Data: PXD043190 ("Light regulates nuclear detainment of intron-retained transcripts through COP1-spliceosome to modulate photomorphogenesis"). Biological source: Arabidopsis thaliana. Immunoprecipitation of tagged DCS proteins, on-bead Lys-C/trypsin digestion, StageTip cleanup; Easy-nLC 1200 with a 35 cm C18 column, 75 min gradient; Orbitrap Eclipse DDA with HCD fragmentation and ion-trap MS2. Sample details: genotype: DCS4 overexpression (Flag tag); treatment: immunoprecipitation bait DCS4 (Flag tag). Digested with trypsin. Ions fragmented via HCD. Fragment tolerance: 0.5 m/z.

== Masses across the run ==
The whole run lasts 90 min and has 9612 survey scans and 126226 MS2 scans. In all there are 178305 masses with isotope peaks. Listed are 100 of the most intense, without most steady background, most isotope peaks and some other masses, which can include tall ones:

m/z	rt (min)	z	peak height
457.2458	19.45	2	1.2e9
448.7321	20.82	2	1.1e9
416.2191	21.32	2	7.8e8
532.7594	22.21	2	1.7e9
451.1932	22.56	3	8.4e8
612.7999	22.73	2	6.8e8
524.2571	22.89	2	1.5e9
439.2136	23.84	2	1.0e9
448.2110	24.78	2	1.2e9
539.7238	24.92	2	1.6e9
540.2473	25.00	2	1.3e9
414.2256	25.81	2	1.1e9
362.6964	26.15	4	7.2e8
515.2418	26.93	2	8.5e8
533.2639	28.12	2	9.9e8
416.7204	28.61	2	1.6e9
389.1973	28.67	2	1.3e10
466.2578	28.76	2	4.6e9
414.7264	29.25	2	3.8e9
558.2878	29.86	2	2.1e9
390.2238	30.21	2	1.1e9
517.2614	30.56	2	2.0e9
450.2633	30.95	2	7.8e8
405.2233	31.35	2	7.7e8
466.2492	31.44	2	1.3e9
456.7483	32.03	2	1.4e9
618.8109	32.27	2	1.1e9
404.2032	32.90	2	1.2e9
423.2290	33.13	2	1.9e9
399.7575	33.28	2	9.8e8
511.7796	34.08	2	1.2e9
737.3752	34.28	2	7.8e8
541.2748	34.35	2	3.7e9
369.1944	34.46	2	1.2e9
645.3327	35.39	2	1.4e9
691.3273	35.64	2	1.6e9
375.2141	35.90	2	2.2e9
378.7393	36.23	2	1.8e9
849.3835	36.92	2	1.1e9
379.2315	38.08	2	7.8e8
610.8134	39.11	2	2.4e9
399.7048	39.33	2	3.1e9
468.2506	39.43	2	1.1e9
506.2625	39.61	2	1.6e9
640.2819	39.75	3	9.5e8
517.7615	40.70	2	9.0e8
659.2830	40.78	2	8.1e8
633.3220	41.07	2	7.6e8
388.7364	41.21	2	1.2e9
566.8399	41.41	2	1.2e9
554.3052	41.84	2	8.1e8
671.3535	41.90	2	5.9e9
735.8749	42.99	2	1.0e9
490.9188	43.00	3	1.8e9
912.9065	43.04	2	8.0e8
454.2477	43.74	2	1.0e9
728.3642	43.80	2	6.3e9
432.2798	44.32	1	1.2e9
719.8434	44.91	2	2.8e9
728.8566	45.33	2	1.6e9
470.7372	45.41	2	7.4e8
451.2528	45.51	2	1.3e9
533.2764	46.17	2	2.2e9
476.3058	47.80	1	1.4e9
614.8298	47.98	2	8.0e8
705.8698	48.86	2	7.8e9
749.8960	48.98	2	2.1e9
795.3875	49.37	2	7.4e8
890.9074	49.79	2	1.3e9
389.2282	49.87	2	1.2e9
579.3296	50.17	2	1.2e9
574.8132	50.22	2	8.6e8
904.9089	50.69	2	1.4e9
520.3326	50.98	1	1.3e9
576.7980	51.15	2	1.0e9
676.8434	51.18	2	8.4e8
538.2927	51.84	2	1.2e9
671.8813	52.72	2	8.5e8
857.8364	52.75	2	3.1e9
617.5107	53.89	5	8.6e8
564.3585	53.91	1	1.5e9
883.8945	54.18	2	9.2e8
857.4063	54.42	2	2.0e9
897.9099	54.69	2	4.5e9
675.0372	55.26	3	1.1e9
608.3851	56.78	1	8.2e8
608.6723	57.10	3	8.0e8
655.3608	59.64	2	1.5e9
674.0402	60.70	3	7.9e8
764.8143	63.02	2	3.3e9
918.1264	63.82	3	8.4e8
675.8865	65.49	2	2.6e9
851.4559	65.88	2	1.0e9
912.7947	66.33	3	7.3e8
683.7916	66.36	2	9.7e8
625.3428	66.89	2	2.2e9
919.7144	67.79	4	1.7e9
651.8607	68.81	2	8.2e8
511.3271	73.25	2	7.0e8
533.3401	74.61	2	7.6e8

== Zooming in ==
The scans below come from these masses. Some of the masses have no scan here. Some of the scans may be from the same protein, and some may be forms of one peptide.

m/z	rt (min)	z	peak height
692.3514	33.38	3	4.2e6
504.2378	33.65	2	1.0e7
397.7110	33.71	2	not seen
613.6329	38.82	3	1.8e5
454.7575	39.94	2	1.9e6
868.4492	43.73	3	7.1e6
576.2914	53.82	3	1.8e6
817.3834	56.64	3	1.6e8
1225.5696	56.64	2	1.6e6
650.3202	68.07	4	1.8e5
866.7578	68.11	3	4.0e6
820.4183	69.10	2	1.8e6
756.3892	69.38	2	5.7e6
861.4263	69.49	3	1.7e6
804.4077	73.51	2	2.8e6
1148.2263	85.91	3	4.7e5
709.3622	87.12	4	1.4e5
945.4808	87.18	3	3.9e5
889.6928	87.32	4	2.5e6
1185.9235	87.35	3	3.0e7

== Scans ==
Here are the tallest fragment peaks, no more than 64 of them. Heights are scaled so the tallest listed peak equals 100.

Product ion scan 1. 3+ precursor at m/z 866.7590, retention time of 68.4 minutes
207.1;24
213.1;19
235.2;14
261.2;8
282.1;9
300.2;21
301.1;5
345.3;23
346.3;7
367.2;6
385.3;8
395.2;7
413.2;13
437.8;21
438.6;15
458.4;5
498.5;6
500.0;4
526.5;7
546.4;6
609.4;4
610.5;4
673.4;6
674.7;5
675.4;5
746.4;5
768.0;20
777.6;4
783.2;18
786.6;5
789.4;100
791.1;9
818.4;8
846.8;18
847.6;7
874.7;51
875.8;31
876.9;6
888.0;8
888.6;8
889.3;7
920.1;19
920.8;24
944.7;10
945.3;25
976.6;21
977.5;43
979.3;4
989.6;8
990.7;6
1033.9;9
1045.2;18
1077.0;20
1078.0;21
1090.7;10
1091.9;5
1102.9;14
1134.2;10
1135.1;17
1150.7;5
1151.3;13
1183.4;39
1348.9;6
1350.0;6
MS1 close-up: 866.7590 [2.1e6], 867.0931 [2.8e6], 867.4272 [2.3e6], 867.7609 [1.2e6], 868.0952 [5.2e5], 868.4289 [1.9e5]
Fragment ions: 345.3 y3; 458.4 y4; 777.6 y6; 874.7 y7; 437.8 y7^2+; 989.6 y8; 1090.7 y9; 1348.9 y11; 846.8 y14^2+; 920.1 y15^2+; 976.6 y16^2+; 1077.0 y18^2+; 1134.2 y19^2+; 235.2 b2; 207.1 a2; 875.8 y7 isotope; 990.7 y8 isotope; 1091.9 y9 isotope; 1350.0 y11 isotope
Sequences that fit:
#1 FSPDSILM(+15.99)LTEEETDPYRIPTK [0.99]
From: Metacaspase-1 (AMC1, Q7XJE6)

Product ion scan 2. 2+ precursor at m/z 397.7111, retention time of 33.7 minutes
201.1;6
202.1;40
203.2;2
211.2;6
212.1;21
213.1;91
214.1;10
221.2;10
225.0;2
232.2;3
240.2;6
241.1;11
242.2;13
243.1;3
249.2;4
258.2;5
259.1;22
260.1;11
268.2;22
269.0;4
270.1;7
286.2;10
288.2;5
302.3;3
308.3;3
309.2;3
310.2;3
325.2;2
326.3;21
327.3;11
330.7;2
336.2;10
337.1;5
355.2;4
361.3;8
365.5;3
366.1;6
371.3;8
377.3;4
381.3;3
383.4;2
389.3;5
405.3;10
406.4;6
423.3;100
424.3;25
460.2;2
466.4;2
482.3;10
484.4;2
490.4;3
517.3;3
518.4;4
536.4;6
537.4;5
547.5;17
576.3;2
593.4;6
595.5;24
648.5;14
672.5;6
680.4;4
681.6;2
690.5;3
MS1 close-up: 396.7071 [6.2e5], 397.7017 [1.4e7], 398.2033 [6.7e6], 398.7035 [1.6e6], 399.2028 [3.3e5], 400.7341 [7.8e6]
Fragment ions: 213.1 y2; 326.3 y3; 423.3 y4; 212.1 y4^2+; 536.4 y5; 593.4 y6; 680.4 y7; 202.1 b2; 259.1 b3; 405.3 y4-H2O; 241.1 b3-H2O; 242.2 b3-NH3; 355.2 b4-NH3; 424.3 y4 isotope
Sequences that fit:
#1 NSGLPLGH [0.99]
From: RAP domain-containing protein, chloroplastic (RAP, Q8VZE7)

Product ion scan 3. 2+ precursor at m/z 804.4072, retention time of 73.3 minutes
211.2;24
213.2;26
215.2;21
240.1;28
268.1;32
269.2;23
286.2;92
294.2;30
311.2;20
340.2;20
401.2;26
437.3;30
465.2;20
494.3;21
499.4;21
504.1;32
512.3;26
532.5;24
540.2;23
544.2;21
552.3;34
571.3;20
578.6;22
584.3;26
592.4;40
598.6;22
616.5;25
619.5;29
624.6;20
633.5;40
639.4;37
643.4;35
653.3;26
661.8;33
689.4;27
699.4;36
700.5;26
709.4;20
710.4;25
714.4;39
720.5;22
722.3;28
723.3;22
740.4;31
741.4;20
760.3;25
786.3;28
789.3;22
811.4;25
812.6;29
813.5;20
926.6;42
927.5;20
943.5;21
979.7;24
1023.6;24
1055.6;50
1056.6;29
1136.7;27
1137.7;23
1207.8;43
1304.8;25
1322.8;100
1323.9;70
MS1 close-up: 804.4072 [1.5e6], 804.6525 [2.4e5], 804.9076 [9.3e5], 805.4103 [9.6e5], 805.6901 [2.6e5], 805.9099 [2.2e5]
Fragment ions: 286.2 y3; 401.2 y4; 722.3 y7; 268.1 b3; 624.6 b6; 1023.6 b9; 1136.7 b10; 1207.8 b11; 1322.8 b12; 494.3 b5-NH3; 1304.8 b12-H2O; 240.1 a3; 661.8 b12^2+ or y12-H2O^2+; 1137.7 b10 isotope; 1323.9 b12 isotope
Sequences that fit:
#1 GPIENLFDHIADPVA [0.50]
#2 GPIENLFDHLADPVA [0.50]
The I/L forms fit the peaks equally well.
From: Chlorophyll a-b binding protein 2.4, chloroplastic (LHCB2.4, Q9XF87) (or a close relative)

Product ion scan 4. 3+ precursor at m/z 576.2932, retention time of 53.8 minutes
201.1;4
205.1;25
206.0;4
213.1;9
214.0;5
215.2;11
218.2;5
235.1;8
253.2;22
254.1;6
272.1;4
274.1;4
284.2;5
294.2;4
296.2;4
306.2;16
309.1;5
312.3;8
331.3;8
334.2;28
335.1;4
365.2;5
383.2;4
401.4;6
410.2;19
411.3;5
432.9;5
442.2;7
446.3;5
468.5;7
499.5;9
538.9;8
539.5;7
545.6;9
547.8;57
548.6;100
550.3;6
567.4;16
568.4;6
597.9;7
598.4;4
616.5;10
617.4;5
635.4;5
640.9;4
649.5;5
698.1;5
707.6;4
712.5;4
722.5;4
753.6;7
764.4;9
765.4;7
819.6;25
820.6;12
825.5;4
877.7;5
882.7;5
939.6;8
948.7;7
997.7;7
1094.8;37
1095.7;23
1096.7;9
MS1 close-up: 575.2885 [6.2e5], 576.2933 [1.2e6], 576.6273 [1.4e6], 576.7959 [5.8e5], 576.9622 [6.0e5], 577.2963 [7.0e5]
Fragment ions: 218.2 y2; 331.3 y3; 446.3 y4; 545.6 y5; 616.5 y6; 753.6 y7; 882.7 y8; 997.7 y9; 499.5 y9^2+; 1094.8 y10; 547.8 y10^2+; 640.9 y12^2+; 205.1 b2; 334.2 b3; 598.4 y6-H2O; 712.5 b7-H2O; 306.2 a3; 617.4 y6 isotope; 1095.7 y10 isotope
Sequences that fit:
#1 GFEISVPDEHAVDLAK [0.99]
From: Aminomethyltransferase, mitochondrial (GDCST, O65396)

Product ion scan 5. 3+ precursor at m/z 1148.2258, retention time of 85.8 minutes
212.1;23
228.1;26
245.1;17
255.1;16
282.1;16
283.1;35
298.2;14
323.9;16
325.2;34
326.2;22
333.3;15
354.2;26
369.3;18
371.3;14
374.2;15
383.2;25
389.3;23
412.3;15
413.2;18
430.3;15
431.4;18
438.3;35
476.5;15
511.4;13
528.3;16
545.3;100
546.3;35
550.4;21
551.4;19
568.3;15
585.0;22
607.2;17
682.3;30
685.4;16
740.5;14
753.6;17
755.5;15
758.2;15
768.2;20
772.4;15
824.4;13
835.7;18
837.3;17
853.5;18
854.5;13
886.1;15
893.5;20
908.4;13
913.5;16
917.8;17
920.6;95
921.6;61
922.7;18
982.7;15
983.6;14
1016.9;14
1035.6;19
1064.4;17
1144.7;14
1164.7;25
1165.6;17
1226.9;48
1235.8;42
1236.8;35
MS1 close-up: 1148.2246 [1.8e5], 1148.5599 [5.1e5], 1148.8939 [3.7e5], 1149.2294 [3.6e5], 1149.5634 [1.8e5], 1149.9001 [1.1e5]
Fragment ions: 389.3 y3; 476.5 y4; 920.6 y8; 1035.6 y9; 1164.7 y10; 1235.8 y11; 837.3 y15^2+; 853.5 b10; 1226.9 b13; 886.1 b19^2+; 550.4 b7-H2O; 921.6 y8 isotope; 1165.6 y10 isotope; 1236.8 y11 isotope
Sequences that fit:
#1 GGGPLGEGLDPLYPGGAFDPLNLAEDPEAFSELK [0.90]
From: Chlorophyll a-b binding protein 2.4, chloroplastic (LHCB2.4, Q9XF87) (or a close relative)

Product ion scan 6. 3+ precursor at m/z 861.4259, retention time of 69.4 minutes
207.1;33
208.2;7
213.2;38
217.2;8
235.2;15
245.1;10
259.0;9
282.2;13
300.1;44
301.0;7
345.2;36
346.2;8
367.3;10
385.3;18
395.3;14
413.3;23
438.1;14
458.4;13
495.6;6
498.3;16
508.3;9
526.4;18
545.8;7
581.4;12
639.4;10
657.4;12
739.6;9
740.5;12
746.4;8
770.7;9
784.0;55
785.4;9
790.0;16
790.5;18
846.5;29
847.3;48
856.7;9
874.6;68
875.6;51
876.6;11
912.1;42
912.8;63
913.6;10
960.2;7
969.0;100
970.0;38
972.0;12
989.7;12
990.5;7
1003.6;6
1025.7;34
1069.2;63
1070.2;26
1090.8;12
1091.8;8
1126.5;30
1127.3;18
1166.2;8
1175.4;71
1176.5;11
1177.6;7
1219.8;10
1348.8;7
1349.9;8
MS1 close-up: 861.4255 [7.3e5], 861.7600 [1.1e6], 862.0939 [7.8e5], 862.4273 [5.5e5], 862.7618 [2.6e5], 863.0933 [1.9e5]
Against scan 1, the neutral mass is about 16.00 Da lighter. The peaks in common include that scan's y3, y4, y7, y7^2+, y8, y9, y11 and y14^2+. Moved by the same mass, divided by the ion's charge: scan 1's y15^2+ to 912.1, y16^2+ to 969.0, y19^2+ to 1126.5.
Fragment ions: 345.2 y3; 458.4 y4; 874.6 y7; 438.1 y7^2+; 989.7 y8; 495.6 y8^2+; 1090.8 y9; 545.8 y9^2+; 1219.8 y10; 1348.8 y11; 739.6 y12^2+; 790.0 y13^2+; 846.5 y14^2+; 912.1 y15^2+; 969.0 y16^2+; 1126.5 y19^2+; 235.2 b2; 217.2 b2-H2O; 207.1 a2; 1091.8 y9 isotope
Sequences that fit:
#1 FSPDSILMLTEEETDPYRIPTK [0.99]
From: Metacaspase-1 (AMC1, Q7XJE6)

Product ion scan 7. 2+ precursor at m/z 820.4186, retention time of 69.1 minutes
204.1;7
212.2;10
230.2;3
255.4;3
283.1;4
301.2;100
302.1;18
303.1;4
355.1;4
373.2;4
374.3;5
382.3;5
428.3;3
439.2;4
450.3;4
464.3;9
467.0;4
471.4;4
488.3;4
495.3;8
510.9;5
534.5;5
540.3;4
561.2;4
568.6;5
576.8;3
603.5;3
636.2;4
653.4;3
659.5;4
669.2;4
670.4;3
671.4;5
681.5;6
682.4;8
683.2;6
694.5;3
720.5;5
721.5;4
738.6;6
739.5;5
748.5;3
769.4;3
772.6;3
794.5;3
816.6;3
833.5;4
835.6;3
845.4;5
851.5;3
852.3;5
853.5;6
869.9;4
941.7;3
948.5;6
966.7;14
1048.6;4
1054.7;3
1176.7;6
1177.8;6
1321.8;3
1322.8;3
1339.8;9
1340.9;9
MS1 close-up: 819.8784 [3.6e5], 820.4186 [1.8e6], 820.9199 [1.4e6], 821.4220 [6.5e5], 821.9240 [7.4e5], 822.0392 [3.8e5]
Fragment ions: 301.2 y4; 464.3 y5; 382.3 b5; 495.3 b6; 681.5 b8; 738.6 b9; 851.5 b10; 966.7 b11; 1176.7 b13; 1339.8 b14; 941.7 y10-H2O; 534.5 b7-H2O; 720.5 b9-H2O; 833.5 b10-H2O; 948.5 b11-H2O; 1321.8 b14-H2O; 653.4 a8; 1340.9 b14 isotope
Sequences that fit:
#1 IGGGPLGEGLDPLYPGGA [0.99]
From: Chlorophyll a-b binding protein 2.4, chloroplastic (LHCB2.4, Q9XF87) (or a close relative)

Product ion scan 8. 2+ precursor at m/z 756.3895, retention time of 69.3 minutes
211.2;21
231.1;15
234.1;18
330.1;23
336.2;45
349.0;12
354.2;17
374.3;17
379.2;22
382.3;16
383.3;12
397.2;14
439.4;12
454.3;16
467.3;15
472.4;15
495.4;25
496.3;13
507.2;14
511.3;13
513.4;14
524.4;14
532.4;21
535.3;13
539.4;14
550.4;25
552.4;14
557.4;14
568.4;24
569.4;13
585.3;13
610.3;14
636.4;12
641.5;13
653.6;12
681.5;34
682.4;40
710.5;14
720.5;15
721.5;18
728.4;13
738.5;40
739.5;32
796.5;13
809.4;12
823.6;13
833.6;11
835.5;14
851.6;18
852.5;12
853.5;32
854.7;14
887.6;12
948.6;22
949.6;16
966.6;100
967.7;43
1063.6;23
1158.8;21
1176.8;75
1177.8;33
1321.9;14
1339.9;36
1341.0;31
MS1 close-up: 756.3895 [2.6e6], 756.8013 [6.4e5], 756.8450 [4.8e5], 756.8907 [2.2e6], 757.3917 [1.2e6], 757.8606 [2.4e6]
Compared with scan 7, this peptide measures about 128.06 Da lighter. The peaks in common include that scan's b5, b6, b8, b9, b10, b11, b13 and b14. Moved by the same mass: that scan's y5 to 336.2 (y3 here).
Fragment ions: 336.2 y3; 382.3 b5; 495.4 b6; 552.4 b7; 681.5 b8; 738.5 b9; 851.6 b10; 966.6 b11; 1063.6 b12; 1176.8 b13; 1339.9 b14; 720.5 b9-H2O; 833.6 b10-H2O; 948.6 b11-H2O; 1158.8 b13-H2O; 1321.9 b14-H2O; 467.3 a6; 524.4 a7; 710.5 a9; 823.6 a10; 852.5 b10 isotope; 949.6 b11-H2O isotope; 967.7 b11 isotope; 1177.8 b13 isotope; 1341.0 b14 isotope
Sequences that fit:
#1 IGGGPLGEGLDPLYPG [0.99]
From: Chlorophyll a-b binding protein 2.4, chloroplastic (LHCB2.4, Q9XF87) (or a close relative)

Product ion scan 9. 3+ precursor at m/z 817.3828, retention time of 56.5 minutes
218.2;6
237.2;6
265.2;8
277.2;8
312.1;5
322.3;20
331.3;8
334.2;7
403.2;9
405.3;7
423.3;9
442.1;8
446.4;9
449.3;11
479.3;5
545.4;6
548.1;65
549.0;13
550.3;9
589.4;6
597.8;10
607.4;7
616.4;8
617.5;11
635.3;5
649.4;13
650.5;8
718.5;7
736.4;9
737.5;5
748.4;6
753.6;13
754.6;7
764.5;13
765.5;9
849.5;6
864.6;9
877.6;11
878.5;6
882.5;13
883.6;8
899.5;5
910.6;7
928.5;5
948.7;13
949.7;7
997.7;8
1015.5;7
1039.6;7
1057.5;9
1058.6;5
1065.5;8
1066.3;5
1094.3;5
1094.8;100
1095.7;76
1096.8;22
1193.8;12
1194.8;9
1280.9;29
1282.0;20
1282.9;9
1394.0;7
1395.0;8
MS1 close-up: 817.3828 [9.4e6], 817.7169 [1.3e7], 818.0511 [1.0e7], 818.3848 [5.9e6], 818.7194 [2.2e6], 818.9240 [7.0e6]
Against scan 4, this peptide measures about 723.27 Da heavier. Shared peaks include that scan's y4, y5, y6, y7, y8, y9, y10 and y10^2+. Shifted by that mass: that scan's b2 to 928.5 (b9 here), b3 to 1057.5 (b10 here).
Fragment ions: 218.2 y2; 331.3 y3; 446.4 y4; 545.4 y5; 616.4 y6; 753.6 y7; 882.5 y8; 442.1 y8^2+; 997.7 y9; 1094.8 y10; 548.1 y10^2+; 1193.8 y11; 597.8 y11^2+; 1394.0 y13; 1065.5 y20^2+; 322.3 b3; 423.3 b4; 928.5 b9; 1057.5 b10; 849.5 b16^2+; 736.4 y7-NH3; 405.3 b4-H2O; 718.5 b14-H2O^2+; 737.5 y7-NH3 isotope; 754.6 y7 isotope; 883.6 y8 isotope; 1058.6 b10 isotope; 1095.7 y10 isotope; 1194.8 y11 isotope
Sequences that fit:
#1 TGYTGEDGFEISVPDEHAVDLAK [0.99]
From: Aminomethyltransferase, mitochondrial (GDCST, O65396)

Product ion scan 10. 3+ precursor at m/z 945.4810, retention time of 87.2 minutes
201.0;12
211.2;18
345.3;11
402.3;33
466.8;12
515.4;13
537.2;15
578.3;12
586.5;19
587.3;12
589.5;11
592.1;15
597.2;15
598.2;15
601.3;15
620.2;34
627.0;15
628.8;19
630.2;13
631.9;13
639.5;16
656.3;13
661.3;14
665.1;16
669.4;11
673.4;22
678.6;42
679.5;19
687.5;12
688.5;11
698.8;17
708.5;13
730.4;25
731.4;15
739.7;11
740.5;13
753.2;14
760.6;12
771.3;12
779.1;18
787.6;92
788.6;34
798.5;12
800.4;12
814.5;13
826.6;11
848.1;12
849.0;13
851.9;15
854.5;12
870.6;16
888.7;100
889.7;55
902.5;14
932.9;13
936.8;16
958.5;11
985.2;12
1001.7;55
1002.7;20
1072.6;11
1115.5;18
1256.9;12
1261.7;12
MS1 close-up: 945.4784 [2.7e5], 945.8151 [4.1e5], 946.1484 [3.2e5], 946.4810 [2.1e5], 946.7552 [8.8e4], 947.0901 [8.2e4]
Fragment ions: 345.3 y3; 402.3 y4; 515.4 y5; 586.5 y6; 673.4 y7; 730.4 y8; 787.6 y9; 888.7 y10; 1001.7 y11; 1261.7 y13; 687.5 b16^2+; 870.6 y10-H2O; 656.3 b8-NH3; 678.6 b16-H2O^2+; 788.6 y9 isotope; 889.7 y10 isotope; 1002.7 y11 isotope
Sequences that fit:
#1 NTGNDGGGSGGVVTTVLSM(+15.99)LLTGGSAIGGLR [0.90]
From: Metacaspase-1 (AMC1, Q7XJE6)

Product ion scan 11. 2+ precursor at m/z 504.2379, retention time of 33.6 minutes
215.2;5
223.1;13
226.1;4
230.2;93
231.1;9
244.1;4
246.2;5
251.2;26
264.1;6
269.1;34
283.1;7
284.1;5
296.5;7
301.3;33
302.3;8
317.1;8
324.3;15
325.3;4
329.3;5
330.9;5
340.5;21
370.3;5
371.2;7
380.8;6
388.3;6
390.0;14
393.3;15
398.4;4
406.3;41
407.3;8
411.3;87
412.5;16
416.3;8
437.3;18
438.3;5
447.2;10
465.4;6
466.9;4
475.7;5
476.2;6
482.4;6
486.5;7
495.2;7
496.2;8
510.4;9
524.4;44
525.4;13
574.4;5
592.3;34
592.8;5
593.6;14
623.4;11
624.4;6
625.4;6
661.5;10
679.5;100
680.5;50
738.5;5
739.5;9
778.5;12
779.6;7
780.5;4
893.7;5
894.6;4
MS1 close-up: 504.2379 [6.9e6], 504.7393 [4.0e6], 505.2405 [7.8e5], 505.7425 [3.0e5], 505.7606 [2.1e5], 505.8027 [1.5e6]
Fragment ions: 269.1 y2; 406.3 y3; 592.3 y4; 679.5 y5; 340.5 y5^2+; 778.5 y6; 390.0 y6^2+; 447.2 y7^2+; 230.2 b3; 329.3 b4; 416.3 b5; 739.5 b7; 251.2 y2-H2O; 661.5 y5-H2O; 407.3 y3 isotope; 680.5 y5 isotope; 779.6 y6 isotope
Sequences that fit:
#1 GGDVSWHIH [0.99]
From: Aminomethyltransferase, mitochondrial (GDCST, O65396)

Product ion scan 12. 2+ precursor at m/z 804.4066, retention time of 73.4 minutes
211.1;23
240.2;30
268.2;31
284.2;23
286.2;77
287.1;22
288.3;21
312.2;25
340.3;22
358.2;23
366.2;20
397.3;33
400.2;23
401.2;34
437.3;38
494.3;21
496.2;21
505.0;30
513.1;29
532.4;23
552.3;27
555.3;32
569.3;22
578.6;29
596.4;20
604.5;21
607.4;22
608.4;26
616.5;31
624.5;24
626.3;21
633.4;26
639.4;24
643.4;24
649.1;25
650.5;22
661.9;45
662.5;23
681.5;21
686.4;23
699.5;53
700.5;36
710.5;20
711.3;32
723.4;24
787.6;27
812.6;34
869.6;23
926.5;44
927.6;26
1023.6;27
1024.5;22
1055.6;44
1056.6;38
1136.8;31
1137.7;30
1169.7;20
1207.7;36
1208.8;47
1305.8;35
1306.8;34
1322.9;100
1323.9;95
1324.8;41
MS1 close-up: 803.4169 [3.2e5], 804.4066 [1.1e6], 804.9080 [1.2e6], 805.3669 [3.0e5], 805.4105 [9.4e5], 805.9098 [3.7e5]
Fragment ions: 286.2 y3; 401.2 y4; 268.2 b3; 397.3 b4; 624.5 b6; 1023.6 b9; 1136.8 b10; 1207.7 b11; 604.5 b11^2+; 710.5 b13^2+; 494.3 b5-NH3; 607.4 b6-NH3; 869.6 b8-NH3; 240.2 a3; 596.4 a6; 661.9 b12^2+ or y12-H2O^2+; 1024.5 b9 isotope
Sequences that fit:
#1 GPIENLFDHIADPVA [0.50]
#2 GPIENLFDHLADPVA [0.50]
The I/L forms fit the peaks equally well.
From: Chlorophyll a-b binding protein 2.4, chloroplastic (LHCB2.4, Q9XF87) (or a close relative)

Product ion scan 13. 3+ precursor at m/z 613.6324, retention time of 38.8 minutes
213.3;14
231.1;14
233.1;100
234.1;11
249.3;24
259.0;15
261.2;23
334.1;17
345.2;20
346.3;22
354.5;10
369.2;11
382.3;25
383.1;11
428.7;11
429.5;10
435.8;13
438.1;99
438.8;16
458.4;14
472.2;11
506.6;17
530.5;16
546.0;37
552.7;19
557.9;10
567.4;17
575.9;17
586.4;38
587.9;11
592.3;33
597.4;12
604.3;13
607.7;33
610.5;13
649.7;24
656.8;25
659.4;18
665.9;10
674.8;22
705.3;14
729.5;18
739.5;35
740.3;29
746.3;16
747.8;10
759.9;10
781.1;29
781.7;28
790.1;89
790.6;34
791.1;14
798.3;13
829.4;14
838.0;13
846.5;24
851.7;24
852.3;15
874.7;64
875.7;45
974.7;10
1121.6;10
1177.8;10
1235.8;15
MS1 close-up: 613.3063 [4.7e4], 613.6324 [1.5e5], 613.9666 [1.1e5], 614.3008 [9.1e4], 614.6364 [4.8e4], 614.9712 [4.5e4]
Relative to scan 1, this peptide measures about 759.38 Da lighter. The peaks in common include that scan's y3, y4, y7, y7^2+ and y14^2+.
Fragment ions: 345.2 y3; 458.4 y4; 874.7 y7; 438.1 y7^2+; 546.0 y9^2+; 610.5 y10^2+; 674.8 y11^2+; 739.5 y12^2+; 790.1 y13^2+; 846.5 y14^2+; 261.2 b2; 747.8 b12^2+; 231.1 y2-NH3; 597.4 y5-NH3; 604.3 b10-H2O^2+; 233.1 a2; 334.1 a3; 607.7 p-H2O^3+; 875.7 y7 isotope
Sequences that fit:
#1 M(+15.99)LTEEETDPYRIPTK [0.99]
From: Metacaspase-1 (AMC1, Q7XJE6)

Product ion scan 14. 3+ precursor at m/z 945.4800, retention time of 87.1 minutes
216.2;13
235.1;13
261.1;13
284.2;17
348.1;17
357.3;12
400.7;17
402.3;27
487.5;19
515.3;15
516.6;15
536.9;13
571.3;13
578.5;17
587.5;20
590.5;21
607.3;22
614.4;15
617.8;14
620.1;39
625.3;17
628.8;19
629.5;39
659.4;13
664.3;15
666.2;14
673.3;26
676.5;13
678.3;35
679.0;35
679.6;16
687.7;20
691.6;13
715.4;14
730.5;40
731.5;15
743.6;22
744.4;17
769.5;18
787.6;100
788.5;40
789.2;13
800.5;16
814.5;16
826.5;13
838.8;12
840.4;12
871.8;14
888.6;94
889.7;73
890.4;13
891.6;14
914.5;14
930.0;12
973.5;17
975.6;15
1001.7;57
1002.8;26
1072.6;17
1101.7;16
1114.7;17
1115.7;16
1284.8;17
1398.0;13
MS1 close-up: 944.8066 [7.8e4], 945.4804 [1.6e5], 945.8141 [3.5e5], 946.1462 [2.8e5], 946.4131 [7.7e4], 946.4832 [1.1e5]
Same precursor as scan 10 and at about the same time. Shared peaks include scan 10's b16^2+, y4, y5, y8, y9, y10 and y11.
Fragment ions: 402.3 y4; 515.3 y5; 730.5 y8; 787.6 y9; 888.6 y10; 1001.7 y11; 1114.7 y12; 216.2 b2; 673.3 b8; 973.5 b12; 1072.6 b13; 687.7 b16^2+; 678.3 b16-H2O^2+; 788.5 y9 isotope; 1002.8 y11 isotope
Sequences that fit:
#1 NTGNDGGGSGGVVTTVLSM(+15.99)LLTGGSAIGGLR [0.90]
From: Metacaspase-1 (AMC1, Q7XJE6)

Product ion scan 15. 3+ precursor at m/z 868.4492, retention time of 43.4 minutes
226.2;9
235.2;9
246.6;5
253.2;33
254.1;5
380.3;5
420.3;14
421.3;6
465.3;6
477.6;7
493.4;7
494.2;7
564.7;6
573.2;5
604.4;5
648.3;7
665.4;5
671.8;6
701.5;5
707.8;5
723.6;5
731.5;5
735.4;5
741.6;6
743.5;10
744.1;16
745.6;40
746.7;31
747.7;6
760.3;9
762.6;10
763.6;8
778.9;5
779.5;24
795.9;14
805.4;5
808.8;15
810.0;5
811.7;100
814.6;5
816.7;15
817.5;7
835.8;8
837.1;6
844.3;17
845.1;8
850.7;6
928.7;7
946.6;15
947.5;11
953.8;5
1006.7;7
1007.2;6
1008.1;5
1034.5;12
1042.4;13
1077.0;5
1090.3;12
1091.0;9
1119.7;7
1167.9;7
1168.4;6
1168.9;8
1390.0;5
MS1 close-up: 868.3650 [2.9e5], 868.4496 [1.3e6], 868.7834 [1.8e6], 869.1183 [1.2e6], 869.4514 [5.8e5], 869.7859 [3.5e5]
Fragment ions: 253.2 y2; 745.6 y7; 816.7 y8; 953.8 y9; 743.5 y14^2+; 835.8 y16^2+; 1006.7 y20^2+; 235.2 y2-H2O; 817.5 y8 isotope
Sequences that fit:
#1 TAPPPQPSSAPSPPPQIHAPPGQLPH [0.90]
From: Metacaspase-1 (AMC1, Q7XJE6)

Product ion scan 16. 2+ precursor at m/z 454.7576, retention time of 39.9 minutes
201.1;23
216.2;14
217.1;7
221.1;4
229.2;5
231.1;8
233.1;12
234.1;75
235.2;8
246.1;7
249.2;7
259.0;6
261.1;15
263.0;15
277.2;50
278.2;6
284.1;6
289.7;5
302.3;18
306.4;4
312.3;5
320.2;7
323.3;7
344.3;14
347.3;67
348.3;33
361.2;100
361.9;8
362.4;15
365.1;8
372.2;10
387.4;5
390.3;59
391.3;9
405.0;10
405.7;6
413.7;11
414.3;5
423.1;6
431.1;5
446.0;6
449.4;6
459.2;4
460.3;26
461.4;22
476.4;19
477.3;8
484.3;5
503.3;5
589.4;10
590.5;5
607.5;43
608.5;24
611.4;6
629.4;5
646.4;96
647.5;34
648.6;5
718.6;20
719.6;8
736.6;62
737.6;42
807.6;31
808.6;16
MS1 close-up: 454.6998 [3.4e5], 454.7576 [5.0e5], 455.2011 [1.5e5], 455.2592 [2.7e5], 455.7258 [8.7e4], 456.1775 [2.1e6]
Fragment ions: 234.1 y2; 347.3 y3; 460.3 y4; 607.5 y5; 736.6 y6; 807.6 y7; 302.3 b3; 449.4 b4; 216.2 y2-H2O; 589.4 y5-H2O; 718.6 y6-H2O; 719.6 y6-H2O isotope; 808.6 y7 isotope
Sequences that fit:
#1 TAEFIISK [0.99]
From: 2-(3-amino-3-carboxypropyl)histidine synthase subunit 2 (AXX17_At3g54040, A0A178VG74)

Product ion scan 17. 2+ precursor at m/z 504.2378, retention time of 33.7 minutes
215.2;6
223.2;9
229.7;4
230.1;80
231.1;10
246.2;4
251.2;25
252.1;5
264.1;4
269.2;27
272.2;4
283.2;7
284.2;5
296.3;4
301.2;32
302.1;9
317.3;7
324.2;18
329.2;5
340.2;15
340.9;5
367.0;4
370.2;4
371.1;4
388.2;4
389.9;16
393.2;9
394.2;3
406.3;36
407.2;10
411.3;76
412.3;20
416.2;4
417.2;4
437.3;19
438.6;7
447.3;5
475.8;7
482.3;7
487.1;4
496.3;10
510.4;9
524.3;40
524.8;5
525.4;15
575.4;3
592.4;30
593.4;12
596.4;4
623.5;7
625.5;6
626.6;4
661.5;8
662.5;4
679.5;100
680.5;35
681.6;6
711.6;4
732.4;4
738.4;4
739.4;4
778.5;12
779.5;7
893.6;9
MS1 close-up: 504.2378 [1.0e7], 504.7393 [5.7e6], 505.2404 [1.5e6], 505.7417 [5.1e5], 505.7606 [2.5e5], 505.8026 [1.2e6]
The same precursor as scan 11 and at about the same time. Recurring here: scan 11's y2, y3, y4, y5, y5^2+, y6, y6^2+ and y7^2+.
Fragment ions: 269.2 y2; 406.3 y3; 592.4 y4; 679.5 y5; 340.2 y5^2+; 778.5 y6; 389.9 y6^2+; 893.6 y7; 447.3 y7^2+; 475.8 y8^2+; 230.1 b3; 329.2 b4; 416.2 b5; 251.2 y2-H2O; 661.5 y5-H2O; 407.2 y3 isotope; 593.4 y4 isotope; 662.5 y5-H2O isotope; 680.5 y5 isotope; 779.5 y6 isotope
Sequences that fit:
#1 GGDVSWHIH [0.99]
From: Aminomethyltransferase, mitochondrial (GDCST, O65396)

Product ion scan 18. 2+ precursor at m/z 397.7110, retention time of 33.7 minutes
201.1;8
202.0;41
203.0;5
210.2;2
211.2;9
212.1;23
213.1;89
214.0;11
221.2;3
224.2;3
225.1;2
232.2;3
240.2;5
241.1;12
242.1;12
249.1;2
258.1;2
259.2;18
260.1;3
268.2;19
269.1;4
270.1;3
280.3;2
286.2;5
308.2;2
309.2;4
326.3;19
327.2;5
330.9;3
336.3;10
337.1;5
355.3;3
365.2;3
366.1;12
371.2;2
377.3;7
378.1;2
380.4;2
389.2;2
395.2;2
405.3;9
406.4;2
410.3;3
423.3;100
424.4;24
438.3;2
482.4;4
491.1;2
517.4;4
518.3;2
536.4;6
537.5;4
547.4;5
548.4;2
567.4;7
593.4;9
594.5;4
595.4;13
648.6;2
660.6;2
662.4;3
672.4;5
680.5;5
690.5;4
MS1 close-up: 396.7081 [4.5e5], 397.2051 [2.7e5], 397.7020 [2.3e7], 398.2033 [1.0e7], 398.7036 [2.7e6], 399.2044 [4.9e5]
Same precursor as scan 2 and at about the same time. Shared peaks include that scan's b3, y2, y3, y4, y4^2+, y5, y6 and y7.
Fragment ions: 213.1 y2; 326.3 y3; 423.3 y4; 212.1 y4^2+; 536.4 y5; 593.4 y6; 680.5 y7; 202.0 b2; 259.2 b3; 662.4 y7-H2O; 241.1 b3-H2O; 355.3 b4-NH3; 424.4 y4 isotope; 594.5 y6 isotope
Sequences that fit:
#1 NSGLPLGH [0.99]
From: RAP domain-containing protein, chloroplastic (RAP, Q8VZE7)

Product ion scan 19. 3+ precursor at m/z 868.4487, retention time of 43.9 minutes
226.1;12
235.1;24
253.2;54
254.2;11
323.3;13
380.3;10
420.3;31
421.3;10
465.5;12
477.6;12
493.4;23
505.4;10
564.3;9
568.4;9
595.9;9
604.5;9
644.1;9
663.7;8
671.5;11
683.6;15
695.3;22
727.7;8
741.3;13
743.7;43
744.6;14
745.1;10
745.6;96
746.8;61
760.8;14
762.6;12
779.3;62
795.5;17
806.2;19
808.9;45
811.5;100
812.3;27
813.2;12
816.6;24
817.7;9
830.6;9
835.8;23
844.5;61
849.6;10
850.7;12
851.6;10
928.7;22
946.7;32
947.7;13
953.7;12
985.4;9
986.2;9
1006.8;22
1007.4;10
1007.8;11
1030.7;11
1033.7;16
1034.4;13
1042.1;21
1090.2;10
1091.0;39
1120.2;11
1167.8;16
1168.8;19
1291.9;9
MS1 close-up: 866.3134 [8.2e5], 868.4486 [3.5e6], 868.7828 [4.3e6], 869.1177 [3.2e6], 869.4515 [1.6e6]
Same precursor as scan 15 and at about the same time. The peaks in common include that scan's y2, y7, y8, y9, y14^2+, y16^2+ and y20^2+.
Fragment ions: 253.2 y2; 745.6 y7; 816.6 y8; 953.7 y9; 1291.9 y12; 695.3 y13^2+; 743.7 y14^2+; 835.8 y16^2+; 1006.8 y20^2+; 811.5 y24^3+; 760.8 b16-H2O^2+; 671.5 b7-H2O or y20^3+; 746.8 y7 isotope; 817.7 y8 isotope
Sequences that fit:
#1 TAPPPQPSSAPSPPPQIHAPPGQLPH [0.90]
From: Metacaspase-1 (AMC1, Q7XJE6)

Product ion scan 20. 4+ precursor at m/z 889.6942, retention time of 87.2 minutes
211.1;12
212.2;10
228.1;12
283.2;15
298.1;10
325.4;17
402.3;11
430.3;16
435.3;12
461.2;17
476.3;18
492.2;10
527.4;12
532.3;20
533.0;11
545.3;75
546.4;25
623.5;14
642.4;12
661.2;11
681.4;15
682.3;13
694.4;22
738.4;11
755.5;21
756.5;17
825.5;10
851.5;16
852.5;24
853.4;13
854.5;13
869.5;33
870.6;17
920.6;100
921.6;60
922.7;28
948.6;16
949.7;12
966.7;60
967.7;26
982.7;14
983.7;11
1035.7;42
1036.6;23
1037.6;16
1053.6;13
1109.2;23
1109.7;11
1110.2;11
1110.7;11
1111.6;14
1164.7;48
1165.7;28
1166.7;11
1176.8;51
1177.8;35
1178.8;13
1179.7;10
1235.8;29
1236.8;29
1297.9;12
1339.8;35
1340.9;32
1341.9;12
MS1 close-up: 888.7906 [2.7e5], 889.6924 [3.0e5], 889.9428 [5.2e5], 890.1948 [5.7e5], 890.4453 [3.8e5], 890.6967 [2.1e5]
Relative to scan 5, this peptide measures about 113.09 Da heavier. Shared peaks include that scan's y4, y8, y9, y10 and y11. Shifted by that mass: that scan's b10 to 966.7 (b11 here), b13 to 1339.8 (b14 here).
Fragment ions: 476.3 y4; 623.5 y5; 694.4 y6; 920.6 y8; 1035.7 y9; 1164.7 y10; 1235.8 y11; 1109.2 y21^2+; 681.4 b8; 851.5 b10; 966.7 b11; 1176.8 b13; 1339.8 b14; 948.6 b11-H2O; 921.6 y8 isotope; 949.7 b11-H2O isotope; 967.7 b11 isotope; 1036.6 y9 isotope; 1165.7 y10 isotope; 1177.8 b13 isotope; 1236.8 y11 isotope; 1340.9 b14 isotope
Sequences that fit:
#1 IGGGPLGEGLDPLYPGGAFDPLNLAEDPEAFSELK [0.90]
From: Chlorophyll a-b binding protein 2.4, chloroplastic (LHCB2.4, Q9XF87) (or a close relative)

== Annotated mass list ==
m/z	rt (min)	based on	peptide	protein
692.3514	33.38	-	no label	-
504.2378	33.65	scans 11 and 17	GGDVSWHIH	GDCST
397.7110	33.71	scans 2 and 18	NSGLPLGH	RAP
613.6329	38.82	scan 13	M(+15.99)LTEEETDPYRIPTK	AMC1
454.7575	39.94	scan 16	TAEFIISK	2-(3-amino-3-carboxypropyl)histidine synthase subunit 2 (A0A178VG74)
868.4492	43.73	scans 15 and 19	TAPPPQPSSAPSPPPQIHAPPGQLPH	AMC1
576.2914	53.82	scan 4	GFEISVPDEHAVDLAK	GDCST
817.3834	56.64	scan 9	TGYTGEDGFEISVPDEHAVDLAK	GDCST
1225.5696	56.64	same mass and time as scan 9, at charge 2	TGYTGEDGFEISVPDEHAVDLAK	GDCST
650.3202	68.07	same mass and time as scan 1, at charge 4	FSPDSILM(+15.99)LTEEETDPYRIPTK	AMC1
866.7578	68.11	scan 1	FSPDSILM(+15.99)LTEEETDPYRIPTK	AMC1
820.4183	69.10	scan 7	IGGGPLGEGLDPLYPGGA	LHCB2.4 (or a close relative)
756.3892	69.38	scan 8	IGGGPLGEGLDPLYPG	LHCB2.4 (or a close relative)
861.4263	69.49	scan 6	FSPDSILMLTEEETDPYRIPTK	AMC1
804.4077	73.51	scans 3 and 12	GPIENLFDHIADPVA (I or L uncertain)	LHCB2.4 (or a close relative)
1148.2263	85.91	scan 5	GGGPLGEGLDPLYPGGAFDPLNLAEDPEAFSELK	LHCB2.4 (or a close relative)
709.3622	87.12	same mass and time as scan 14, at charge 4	NTGNDGGGSGGVVTTVLSM(+15.99)LLTGGSAIGGLR	AMC1
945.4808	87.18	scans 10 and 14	NTGNDGGGSGGVVTTVLSM(+15.99)LLTGGSAIGGLR	AMC1
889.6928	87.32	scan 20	IGGGPLGEGLDPLYPGGAFDPLNLAEDPEAFSELK	LHCB2.4 (or a close relative)
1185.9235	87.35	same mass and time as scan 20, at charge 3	IGGGPLGEGLDPLYPGGAFDPLNLAEDPEAFSELK	LHCB2.4 (or a close relative)

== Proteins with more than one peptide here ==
- Scans 1, 6, 10, 13, 14, 15 and 19: 4 peptides of Metacaspase-1 (AMC1, Q7XJE6). These scans cover residues 50-75, 116-137 and 317-347 of its 367 residues.
- Scans 3, 5, 7, 8, 12 and 20: 5 peptides of Chlorophyll a-b binding protein 2.4, chloroplastic (LHCB2.4, Q9XF87). These scans cover residues 177-211 and 238-252 of its 266 residues. Each could also come from a close relative.
- Scans 4, 9, 11 and 17: 3 peptides of Aminomethyltransferase, mitochondrial (GDCST, O65396). These scans cover residues 170-178 and 226-248 of its 408 residues.